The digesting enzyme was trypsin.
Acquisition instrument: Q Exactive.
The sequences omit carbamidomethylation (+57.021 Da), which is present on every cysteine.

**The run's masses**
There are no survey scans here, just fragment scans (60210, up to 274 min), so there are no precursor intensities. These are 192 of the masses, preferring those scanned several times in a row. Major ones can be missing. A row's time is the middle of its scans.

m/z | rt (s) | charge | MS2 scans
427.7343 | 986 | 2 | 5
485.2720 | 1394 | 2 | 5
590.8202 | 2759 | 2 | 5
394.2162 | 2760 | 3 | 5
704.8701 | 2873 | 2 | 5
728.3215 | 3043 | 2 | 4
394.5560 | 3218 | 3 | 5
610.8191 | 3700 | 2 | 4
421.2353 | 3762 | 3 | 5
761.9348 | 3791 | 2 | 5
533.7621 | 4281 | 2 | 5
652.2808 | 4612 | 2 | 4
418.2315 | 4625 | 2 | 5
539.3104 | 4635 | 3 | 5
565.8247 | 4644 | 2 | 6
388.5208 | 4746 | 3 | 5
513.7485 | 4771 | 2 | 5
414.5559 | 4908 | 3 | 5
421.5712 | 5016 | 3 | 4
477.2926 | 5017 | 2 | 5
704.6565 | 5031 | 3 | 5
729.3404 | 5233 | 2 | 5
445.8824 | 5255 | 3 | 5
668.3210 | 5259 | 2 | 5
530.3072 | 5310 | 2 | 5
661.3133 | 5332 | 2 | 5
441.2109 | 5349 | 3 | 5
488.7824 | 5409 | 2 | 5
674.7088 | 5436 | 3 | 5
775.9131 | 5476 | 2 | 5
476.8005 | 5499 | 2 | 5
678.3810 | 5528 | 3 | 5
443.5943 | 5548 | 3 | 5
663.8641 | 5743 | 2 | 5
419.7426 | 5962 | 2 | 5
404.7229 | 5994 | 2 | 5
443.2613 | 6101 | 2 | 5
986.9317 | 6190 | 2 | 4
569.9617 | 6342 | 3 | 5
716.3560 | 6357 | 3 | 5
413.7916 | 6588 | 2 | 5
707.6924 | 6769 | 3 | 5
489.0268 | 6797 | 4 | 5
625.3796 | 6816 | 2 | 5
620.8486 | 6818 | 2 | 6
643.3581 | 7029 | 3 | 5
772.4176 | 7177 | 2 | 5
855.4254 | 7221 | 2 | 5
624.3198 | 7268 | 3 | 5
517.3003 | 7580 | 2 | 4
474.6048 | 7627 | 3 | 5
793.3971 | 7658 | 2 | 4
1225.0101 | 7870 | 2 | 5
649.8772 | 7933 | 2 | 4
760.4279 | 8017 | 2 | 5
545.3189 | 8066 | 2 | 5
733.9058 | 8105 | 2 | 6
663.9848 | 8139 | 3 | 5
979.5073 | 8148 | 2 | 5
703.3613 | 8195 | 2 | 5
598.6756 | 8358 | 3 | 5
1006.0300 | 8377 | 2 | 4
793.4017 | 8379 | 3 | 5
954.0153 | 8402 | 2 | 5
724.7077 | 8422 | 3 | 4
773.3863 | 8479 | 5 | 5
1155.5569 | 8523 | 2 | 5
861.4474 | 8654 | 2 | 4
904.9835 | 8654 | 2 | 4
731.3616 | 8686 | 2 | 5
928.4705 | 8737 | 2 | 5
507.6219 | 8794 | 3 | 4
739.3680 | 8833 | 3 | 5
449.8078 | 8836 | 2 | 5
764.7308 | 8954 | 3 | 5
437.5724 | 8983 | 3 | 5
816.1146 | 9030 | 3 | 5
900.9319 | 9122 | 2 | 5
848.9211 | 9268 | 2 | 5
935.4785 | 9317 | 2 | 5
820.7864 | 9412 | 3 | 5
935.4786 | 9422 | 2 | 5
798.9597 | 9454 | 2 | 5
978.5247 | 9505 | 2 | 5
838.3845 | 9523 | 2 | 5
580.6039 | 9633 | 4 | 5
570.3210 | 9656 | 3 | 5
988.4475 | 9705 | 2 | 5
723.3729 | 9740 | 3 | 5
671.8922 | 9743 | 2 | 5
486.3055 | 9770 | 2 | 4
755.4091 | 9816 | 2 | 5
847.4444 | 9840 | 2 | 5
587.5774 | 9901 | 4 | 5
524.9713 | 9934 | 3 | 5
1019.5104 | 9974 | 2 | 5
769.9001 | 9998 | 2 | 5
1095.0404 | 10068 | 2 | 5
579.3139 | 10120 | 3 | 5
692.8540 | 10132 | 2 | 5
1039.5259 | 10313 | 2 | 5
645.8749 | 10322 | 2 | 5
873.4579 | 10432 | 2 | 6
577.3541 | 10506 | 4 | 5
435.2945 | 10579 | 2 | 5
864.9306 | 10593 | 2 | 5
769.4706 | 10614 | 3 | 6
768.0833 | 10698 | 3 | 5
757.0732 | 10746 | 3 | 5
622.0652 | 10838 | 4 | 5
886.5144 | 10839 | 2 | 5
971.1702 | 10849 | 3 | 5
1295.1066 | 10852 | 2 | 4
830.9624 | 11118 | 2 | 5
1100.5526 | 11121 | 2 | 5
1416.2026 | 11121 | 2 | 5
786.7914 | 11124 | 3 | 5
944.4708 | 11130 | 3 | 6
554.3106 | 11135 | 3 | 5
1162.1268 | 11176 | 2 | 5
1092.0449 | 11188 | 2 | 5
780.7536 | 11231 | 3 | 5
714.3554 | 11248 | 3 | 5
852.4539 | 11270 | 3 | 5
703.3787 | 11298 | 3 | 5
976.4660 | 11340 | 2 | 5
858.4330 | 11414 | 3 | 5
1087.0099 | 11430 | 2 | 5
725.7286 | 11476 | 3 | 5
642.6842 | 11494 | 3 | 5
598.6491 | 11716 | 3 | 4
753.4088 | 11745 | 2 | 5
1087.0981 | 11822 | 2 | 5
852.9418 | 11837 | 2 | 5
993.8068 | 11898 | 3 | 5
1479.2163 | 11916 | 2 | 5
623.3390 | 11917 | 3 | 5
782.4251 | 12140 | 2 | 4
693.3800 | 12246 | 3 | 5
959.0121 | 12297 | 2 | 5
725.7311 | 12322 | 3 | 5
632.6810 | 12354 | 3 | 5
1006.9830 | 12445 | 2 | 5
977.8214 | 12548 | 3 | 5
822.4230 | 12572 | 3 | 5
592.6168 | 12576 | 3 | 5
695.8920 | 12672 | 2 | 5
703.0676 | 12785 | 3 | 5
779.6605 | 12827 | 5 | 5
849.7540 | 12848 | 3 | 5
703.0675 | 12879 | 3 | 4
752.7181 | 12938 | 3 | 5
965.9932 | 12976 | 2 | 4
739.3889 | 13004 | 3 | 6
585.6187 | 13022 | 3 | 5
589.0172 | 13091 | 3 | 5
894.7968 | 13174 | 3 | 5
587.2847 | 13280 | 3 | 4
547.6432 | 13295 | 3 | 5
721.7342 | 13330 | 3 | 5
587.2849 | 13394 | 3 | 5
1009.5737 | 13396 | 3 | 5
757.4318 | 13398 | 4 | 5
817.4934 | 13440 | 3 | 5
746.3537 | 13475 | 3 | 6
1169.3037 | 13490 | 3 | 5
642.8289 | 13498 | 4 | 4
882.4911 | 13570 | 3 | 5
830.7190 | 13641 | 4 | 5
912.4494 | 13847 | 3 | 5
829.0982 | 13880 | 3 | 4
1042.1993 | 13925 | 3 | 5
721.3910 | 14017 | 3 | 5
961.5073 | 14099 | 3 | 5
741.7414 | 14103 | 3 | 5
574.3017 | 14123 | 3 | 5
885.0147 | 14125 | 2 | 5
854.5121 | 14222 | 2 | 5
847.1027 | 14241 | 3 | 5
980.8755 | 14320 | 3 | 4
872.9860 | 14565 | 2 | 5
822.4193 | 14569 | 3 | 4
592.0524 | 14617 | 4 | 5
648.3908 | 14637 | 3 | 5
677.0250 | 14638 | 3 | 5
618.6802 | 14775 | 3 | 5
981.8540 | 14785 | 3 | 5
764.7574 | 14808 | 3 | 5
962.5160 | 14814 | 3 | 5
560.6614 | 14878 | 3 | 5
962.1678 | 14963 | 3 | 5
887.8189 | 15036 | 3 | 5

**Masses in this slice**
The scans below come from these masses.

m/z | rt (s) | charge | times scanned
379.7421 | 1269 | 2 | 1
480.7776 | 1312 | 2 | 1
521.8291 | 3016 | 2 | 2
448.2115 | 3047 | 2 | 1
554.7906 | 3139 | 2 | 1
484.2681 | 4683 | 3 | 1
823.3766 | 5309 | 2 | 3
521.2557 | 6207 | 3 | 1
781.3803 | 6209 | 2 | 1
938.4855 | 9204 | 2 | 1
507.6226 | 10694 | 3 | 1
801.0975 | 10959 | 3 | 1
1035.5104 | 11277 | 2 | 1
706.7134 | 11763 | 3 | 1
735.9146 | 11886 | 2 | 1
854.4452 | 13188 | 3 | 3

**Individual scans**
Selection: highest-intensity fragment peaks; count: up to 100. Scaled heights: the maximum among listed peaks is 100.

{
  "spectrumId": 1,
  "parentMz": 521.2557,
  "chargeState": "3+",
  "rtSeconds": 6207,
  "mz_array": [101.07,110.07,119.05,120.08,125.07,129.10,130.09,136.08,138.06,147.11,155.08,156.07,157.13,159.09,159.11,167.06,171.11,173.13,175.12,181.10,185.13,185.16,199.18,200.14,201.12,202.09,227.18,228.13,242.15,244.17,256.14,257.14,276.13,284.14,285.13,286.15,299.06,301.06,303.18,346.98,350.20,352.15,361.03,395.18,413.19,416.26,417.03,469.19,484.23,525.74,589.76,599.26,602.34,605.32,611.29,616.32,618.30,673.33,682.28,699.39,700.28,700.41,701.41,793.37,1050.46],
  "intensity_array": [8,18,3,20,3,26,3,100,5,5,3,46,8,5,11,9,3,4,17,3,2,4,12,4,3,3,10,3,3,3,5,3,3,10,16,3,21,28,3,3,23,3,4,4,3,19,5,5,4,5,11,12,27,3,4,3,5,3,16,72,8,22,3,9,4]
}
Ions assigned: 101.07 Q immonium | 110.07 H immonium | 120.08 F immonium | 136.08 Y immonium | 159.09 W immonium | 175.12 y1 | 242.15 int. IQ | 256.14 int. PW-CO | 257.14 a2 | 276.13 int. FQ | 284.14 int. PW | 285.13 b2 | 303.18 y2 | 350.20 y5 2+ | 395.18 b3-H2O | 413.19 b3 | 416.26 y3 | 484.23 b4 | 599.26 b5 | 602.34 y4 | 699.39 y5
Top hit: HFQADTYPWIQR (99%)

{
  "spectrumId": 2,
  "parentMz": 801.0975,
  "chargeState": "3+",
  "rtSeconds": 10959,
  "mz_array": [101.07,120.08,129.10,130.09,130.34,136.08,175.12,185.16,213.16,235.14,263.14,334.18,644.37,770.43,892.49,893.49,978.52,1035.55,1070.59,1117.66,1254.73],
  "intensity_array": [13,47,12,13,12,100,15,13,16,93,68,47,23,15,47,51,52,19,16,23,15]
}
Ions assigned: none made
Top hit: none found

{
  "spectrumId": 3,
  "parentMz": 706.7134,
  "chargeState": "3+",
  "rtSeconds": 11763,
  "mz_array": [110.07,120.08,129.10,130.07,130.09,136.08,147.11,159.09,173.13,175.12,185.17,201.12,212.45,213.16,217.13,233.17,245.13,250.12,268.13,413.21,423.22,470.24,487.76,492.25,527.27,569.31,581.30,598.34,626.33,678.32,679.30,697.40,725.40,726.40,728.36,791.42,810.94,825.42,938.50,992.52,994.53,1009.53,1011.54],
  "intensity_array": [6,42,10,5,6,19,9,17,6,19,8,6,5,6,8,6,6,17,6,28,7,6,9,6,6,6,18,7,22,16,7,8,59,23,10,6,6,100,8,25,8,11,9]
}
Ions assigned: 120.08 F immonium | 129.10 y1-H2O | 130.09 y1-NH3 | 147.11 y1 | 159.09 W immonium | 217.13 int. PF-CO | 245.13 int. PF | 413.21 y7 2+ | 423.22 y3 | 470.24 b4 | 569.31 b5 | 581.30 y5 | 598.34 a6 | 626.33 b6 | 725.40 b7 | 728.36 y6 | 825.42 y7 | 938.50 y8 | 992.52 b10-H2O | 1009.53 y9
Top hit: VPSWVGVPTSVAIPFGTFEK (99%)

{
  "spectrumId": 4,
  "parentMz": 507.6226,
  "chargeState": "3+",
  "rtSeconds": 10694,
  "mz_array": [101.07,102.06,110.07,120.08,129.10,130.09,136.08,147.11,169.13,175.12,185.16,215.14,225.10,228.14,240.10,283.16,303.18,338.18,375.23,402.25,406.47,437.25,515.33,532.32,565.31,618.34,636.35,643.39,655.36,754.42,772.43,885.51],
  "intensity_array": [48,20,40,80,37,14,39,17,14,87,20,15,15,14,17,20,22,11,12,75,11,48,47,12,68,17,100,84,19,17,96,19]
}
Ions assigned: 101.07 Q immonium | 102.06 E immonium | 110.07 H immonium | 175.12 y1 | 225.10 b2 | 228.14 int. VQ | 283.16 b5 2+ | 303.18 y2 | 338.18 b3 | 402.25 y3 | 437.25 b4 | 515.33 y4 | 565.31 b5 | 618.34 b6-H2O | 636.35 b6 | 643.39 y5 | 754.42 y6-H2O | 772.43 y6 | 885.51 y7
Top hit: HSLVQALEQLVQR (99%)

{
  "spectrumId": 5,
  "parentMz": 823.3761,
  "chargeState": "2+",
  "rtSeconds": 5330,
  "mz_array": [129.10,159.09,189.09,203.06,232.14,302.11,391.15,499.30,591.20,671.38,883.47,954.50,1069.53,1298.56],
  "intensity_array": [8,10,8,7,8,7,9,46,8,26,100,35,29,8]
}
Ions assigned: 159.09 W immonium | 189.09 b2 | 232.14 y2 | 302.11 int. DW | 391.15 b4 | 499.30 y5 | 671.38 y7 | 883.47 y9 | 954.50 y10 | 1069.53 y11
Top hit: TSSDWDAPDATPGIGR (99%)

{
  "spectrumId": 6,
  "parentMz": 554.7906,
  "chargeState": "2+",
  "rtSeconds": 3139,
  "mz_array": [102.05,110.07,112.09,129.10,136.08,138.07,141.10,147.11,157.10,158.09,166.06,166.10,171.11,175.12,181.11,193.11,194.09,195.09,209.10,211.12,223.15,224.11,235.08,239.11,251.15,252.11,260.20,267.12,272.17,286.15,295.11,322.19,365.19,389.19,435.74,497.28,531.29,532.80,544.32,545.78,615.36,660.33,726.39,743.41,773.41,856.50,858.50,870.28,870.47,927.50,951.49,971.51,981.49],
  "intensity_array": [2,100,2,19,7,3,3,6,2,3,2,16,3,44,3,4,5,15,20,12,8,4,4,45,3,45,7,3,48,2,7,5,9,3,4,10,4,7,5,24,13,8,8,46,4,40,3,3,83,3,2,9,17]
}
Ions assigned: 102.05 E immonium | 110.07 H immonium | 112.09 R-NH3 immonium | 158.09 y1-NH3 | 175.12 y1 | 211.12 a2 | 239.11 b2 | 435.74 y7 2+ | 531.29 y4 | 545.78 parent-H2O 2+ | 660.33 y5 | 773.41 y6 | 870.47 y7 | 971.51 y8
Top hit: HTPLEQLDR (99%)

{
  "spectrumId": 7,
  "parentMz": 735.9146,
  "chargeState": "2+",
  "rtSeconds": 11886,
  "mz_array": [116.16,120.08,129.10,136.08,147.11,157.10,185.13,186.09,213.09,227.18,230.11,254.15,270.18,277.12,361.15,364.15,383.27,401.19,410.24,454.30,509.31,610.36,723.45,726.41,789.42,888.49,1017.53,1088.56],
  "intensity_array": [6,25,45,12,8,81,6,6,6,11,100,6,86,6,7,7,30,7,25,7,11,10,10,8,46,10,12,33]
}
Ions assigned: 129.10 a1 | 147.11 y1 | 157.10 b1 | 185.13 int. IA | 227.18 int. LI | 270.18 b2 | 383.27 b3 | 401.19 int. PTMA | 454.30 b4 | 789.42 y7 | 888.49 y8 | 1017.53 y9 | 1088.56 y10
Top hit: (carb)-ILIAEVPTMAIEK (90%)

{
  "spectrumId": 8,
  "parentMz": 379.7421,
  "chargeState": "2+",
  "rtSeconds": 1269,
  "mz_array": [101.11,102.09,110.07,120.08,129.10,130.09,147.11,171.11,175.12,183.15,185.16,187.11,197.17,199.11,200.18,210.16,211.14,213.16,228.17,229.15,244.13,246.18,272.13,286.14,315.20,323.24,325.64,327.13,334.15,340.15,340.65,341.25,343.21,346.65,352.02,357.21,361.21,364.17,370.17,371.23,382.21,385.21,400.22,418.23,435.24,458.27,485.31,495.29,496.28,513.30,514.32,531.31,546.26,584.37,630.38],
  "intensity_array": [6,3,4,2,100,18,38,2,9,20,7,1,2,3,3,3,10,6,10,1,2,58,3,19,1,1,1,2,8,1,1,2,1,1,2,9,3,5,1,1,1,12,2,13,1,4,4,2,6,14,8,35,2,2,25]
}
Ions assigned: 101.11 a1 | 129.10 y1-H2O | 130.09 y1-NH3 | 147.11 y1 | 171.11 int. LG | 185.16 int. VL-CO | 200.18 a2 | 210.16 b2-H2O | 211.14 b2-NH3 | 213.16 int. VL | 228.17 b2 | 229.15 y2-NH3 | 246.18 y2 | 272.13 int. GDV | 286.14 int. LGD | 323.24 b3-H2O | 341.25 b3 | 361.21 y3 | 371.23 parent-NH3 2+ | 385.21 int. VLGD | 400.22 y4-H2O | 418.23 y4 | 485.31 a5 | 495.29 b5-H2O | 496.28 b5-NH3 | 513.30 b5 | 531.31 y5 | 630.38 y6
Top hit: KVLGDVK (99%)

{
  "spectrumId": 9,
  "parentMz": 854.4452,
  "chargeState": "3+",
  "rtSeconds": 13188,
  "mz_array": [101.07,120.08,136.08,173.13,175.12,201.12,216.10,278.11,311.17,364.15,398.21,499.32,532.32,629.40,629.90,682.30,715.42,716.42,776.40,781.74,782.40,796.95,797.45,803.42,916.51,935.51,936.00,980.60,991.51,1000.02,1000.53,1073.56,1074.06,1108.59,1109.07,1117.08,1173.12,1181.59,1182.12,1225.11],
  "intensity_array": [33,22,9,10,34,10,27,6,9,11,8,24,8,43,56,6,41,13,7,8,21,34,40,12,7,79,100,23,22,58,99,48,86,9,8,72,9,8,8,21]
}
Ions assigned: 101.07 Q immonium | 120.08 F immonium | 136.08 Y immonium | 173.13 a2 | 175.12 y1 | 201.12 b2 | 216.10 int. SQ | 278.11 int. YN | 311.17 b3-H2O | 364.15 int. SFE | 398.21 b4-H2O | 499.32 y8 2+ | 532.32 y4 | 629.40 y10 2+ | 629.90 y10 2+ 13C | 715.42 y12 2+ | 796.95 y13 2+ | 797.45 y13 2+ 13C | 935.51 y15 2+ | 936.00 y15 2+ 13C | 980.60 y8-NH3 | 991.51 y16-NH3 2+ | 1000.02 y16 2+ | 1000.53 y16 2+ 13C | 1073.56 y17 2+ | 1074.06 y17 2+ 13C | 1117.08 y18 2+
Top hit: LSQSFEYNYGDFIPVLRPFLR (99%)

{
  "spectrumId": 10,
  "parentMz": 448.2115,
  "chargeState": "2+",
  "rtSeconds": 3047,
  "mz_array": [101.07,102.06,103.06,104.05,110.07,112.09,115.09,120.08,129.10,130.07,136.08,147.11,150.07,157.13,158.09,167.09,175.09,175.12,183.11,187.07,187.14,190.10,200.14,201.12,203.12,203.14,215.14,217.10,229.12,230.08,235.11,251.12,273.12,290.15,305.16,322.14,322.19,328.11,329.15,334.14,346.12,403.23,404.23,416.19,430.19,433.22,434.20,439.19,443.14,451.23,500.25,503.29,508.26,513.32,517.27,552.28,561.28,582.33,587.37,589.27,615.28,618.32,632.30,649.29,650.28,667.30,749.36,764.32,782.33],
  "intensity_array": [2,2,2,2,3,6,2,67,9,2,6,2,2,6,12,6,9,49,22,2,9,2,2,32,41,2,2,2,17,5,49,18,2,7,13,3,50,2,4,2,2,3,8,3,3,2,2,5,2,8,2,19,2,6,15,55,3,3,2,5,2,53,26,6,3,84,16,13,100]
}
Ions assigned: 102.06 E immonium | 112.09 R-NH3 immonium | 120.08 F immonium | 158.09 y1-NH3 | 175.12 y1 | 201.12 a2 | 229.12 b2 | 305.16 y2-NH3 | 322.19 y2 | 328.11 int. DTE-H2O | 346.12 int. DTE | 433.22 y3-H2O | 434.20 y3-NH3 | 451.23 y3 | 552.28 y4 | 649.29 y5-H2O | 650.28 y5-NH3 | 667.30 y5 | 764.32 y6-H2O | 782.33 y6
Top hit: LDDTEFR (99%)

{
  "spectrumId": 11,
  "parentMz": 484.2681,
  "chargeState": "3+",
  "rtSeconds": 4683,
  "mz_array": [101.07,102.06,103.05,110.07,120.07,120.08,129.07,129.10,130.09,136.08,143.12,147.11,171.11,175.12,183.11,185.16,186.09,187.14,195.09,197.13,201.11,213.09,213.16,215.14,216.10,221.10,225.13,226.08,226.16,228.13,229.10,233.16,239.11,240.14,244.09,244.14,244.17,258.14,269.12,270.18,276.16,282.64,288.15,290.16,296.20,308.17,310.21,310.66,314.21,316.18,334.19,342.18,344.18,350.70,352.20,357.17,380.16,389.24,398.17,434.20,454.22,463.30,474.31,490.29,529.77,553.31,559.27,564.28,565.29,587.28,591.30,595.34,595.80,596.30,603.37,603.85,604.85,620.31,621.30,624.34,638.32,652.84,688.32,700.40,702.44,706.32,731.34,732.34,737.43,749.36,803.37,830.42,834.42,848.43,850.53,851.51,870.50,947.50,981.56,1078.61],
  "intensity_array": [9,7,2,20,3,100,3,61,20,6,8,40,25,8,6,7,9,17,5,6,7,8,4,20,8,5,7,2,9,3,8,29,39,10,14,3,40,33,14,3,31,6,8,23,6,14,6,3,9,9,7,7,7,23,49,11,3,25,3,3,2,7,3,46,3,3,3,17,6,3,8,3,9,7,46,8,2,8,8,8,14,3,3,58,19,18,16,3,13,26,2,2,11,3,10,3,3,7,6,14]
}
Ions assigned: 101.07 Q immonium | 102.06 E immonium | 110.07 H immonium | 129.10 y1-H2O | 130.09 y1-NH3 | 147.11 y1 | 221.10 b2-H2O | 225.13 b4 2+ | 239.11 b2 | 258.14 y2-H2O | 276.16 y2 | 282.64 b5 2+ | 296.20 int. VIT-H2O | 314.21 int. VIT | 334.19 b3-H2O | 344.18 int. TIE | 352.20 b3 | 389.24 y3 | 398.17 int. PDGQ | 490.29 y4 | 564.28 b5 | 603.37 y5 | 621.30 b6 | 652.84 b12 2+ | 702.44 y6 | 731.34 b7-H2O | 732.34 b7-NH3 | 749.36 b7 | 830.42 b8-H2O | 848.43 b8 | 870.50 y8-NH3
Top hit: HTLPDGQVITIEK (99%)

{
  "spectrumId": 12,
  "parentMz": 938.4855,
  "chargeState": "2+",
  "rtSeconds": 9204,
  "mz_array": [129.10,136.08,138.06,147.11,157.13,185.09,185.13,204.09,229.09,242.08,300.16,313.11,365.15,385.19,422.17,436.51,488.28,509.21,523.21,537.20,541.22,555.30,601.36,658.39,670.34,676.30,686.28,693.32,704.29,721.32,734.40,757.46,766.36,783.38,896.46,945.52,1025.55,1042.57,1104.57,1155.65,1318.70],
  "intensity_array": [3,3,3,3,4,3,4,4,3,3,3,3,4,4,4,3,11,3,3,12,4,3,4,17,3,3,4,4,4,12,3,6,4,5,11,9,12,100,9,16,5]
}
Ions assigned: 129.10 y1-H2O | 136.08 Y immonium | 147.11 y1 | 157.13 a2 | 185.13 b2 | 229.09 int. NN | 300.16 b3 | 365.15 int. SNY | 385.19 int. PGMV | 422.17 int. GSNY | 488.28 y4 | 541.22 b6-NH3 | 555.30 int. PGMVGL | 601.36 y5 | 658.39 y6 | 693.32 a7 | 704.29 b7-NH3 | 721.32 b7 | 757.46 y7 | 945.52 y9 | 1025.55 y10-NH3 | 1042.57 y10 | 1155.65 y11 | 1318.70 y12
Top hit: ALDGSNYLPGMVGLNNIK (99%)

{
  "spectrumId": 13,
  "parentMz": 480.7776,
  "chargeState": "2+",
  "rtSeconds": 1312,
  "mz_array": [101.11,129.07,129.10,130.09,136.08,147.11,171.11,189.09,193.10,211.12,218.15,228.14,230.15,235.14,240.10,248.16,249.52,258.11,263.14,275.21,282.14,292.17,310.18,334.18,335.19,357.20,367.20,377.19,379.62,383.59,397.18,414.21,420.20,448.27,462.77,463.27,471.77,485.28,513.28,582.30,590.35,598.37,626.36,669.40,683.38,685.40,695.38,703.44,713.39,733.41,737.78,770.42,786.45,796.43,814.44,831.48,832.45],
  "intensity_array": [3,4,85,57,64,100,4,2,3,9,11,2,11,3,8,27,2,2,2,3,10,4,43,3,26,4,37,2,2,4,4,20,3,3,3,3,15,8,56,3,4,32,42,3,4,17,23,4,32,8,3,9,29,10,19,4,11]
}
Ions assigned: 101.11 K immonium | 129.10 y1-H2O | 130.09 y1-NH3 | 147.11 y1 | 189.09 int. ST | 211.12 b2-NH3 | 228.14 b2 | 230.15 y2-H2O | 248.16 y2 | 335.19 y3 | 357.20 b7 2+ | 397.18 b4-NH3 | 414.21 b4 | 448.27 y4 | 471.77 parent-H2O 2+ | 485.28 a5 | 513.28 b5 | 598.37 a6 | 626.36 b6 | 685.40 a7 | 695.38 b7-H2O | 713.39 b7 | 733.41 y7 | 786.45 a8 | 796.43 b8-H2O | 814.44 b8
Top hit: ARGEVISTK (99%)

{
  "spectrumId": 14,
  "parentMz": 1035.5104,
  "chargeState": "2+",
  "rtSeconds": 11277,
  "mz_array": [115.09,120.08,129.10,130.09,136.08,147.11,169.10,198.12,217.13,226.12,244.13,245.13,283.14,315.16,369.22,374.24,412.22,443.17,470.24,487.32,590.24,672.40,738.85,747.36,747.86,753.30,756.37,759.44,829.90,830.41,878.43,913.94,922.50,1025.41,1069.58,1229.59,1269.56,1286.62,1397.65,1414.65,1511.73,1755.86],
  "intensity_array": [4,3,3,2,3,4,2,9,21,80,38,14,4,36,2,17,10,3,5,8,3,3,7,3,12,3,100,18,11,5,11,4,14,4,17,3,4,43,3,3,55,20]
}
Ions assigned: 120.08 F immonium | 129.10 y1-H2O | 130.09 y1-NH3 | 136.08 Y immonium | 147.11 y1 | 169.10 int. AP | 217.13 int. PF-CO | 226.12 b2-H2O | 244.13 b2 | 245.13 int. PF | 283.14 int. PQG | 315.16 b3 | 374.24 y4 | 412.22 b4 | 443.17 int. PQGC | 470.24 int. PFPQ | 487.32 y5 | 590.24 int. PQGCF | 672.40 y7 | 747.36 y14-H2O 2+ | 747.86 y14-NH3 2+ | 753.30 int. PQGCFY | 756.37 y14 2+ | 759.44 y8 | 829.90 y15 2+ | 878.43 y16 2+ | 913.94 y17 2+ | 922.50 y9 | 1069.58 y10 | 1229.59 y11 | 1286.62 y12 | 1397.65 y13-NH3 | 1414.65 y13 | 1511.73 y14 | 1755.86 y16
Top hit: (carb)-SLAPFPQGCFYSNALGGLK (90%)

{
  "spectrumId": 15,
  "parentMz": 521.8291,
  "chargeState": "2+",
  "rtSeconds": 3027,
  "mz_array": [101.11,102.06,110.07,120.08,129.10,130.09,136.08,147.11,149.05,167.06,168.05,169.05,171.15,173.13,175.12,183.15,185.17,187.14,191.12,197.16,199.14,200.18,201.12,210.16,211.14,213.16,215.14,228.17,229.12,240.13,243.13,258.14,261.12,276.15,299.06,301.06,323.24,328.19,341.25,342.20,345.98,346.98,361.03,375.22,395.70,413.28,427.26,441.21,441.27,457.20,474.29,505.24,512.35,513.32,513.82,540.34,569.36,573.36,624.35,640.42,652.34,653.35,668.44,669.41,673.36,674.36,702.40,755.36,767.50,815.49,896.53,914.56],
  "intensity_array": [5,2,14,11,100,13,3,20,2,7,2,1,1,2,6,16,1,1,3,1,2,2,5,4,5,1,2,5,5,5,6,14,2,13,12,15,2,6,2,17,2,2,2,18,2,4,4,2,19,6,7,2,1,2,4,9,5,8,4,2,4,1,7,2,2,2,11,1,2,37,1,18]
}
Ions assigned: 101.11 a1 | 102.06 E immonium | 129.10 y1-H2O | 130.09 y1-NH3 | 147.11 y1 | 200.18 a2 | 210.16 b2-H2O | 211.14 b2-NH3 | 228.17 b2 | 258.14 y2-H2O | 276.15 y2 | 323.24 b3-H2O | 328.19 int. EVV | 341.25 b3 | 342.20 int. VLE | 375.22 y3 | 427.26 int. EVVV | 441.27 int. VLEV | 474.29 y4 | 513.32 parent-NH3 2+ | 569.36 b5 | 573.36 y5 | 668.44 b6 | 702.40 y6 | 767.50 b7 | 815.49 y7 | 914.56 y8
Top hit: KVLEVVVEK (99%)

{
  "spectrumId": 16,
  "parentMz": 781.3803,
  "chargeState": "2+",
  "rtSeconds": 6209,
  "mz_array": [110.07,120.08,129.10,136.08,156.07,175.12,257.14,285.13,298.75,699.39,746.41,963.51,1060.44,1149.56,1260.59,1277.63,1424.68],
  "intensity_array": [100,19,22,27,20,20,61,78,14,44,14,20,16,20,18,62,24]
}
Same neutral mass as scan 1, at another charge and at about the same time. The peaks in common include that scan's b2, y1 and y5.
Ions assigned: 110.07 H immonium | 120.08 F immonium | 136.08 Y immonium | 175.12 y1 | 257.14 a2 | 285.13 b2 | 699.39 y5 | 963.51 y7 | 1149.56 y9 | 1260.59 y10-NH3 | 1277.63 y10 | 1424.68 y11
Top hit: HFQADTYPWIQR (99%)

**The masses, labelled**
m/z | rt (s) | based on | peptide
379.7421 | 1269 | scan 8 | KVLGDVK
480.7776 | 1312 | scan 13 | ARGEVISTK
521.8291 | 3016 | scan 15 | KVLEVVVEK
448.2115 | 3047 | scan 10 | LDDTEFR
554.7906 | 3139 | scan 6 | HTPLEQLDR
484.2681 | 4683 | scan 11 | HTLPDGQVITIEK
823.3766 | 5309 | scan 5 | TSSDWDAPDATPGIGR
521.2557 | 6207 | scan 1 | HFQADTYPWIQR
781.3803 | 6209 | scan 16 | HFQADTYPWIQR
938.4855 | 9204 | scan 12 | ALDGSNYLPGMVGLNNIK
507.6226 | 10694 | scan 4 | HSLVQALEQLVQR
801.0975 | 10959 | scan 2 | not assigned
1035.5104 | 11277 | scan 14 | (carb)-SLAPFPQGCFYSNALGGLK
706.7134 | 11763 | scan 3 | VPSWVGVPTSVAIPFGTFEK
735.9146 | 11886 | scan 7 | (carb)-ILIAEVPTMAIEK
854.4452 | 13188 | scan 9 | LSQSFEYNYGDFIPVLRPFLR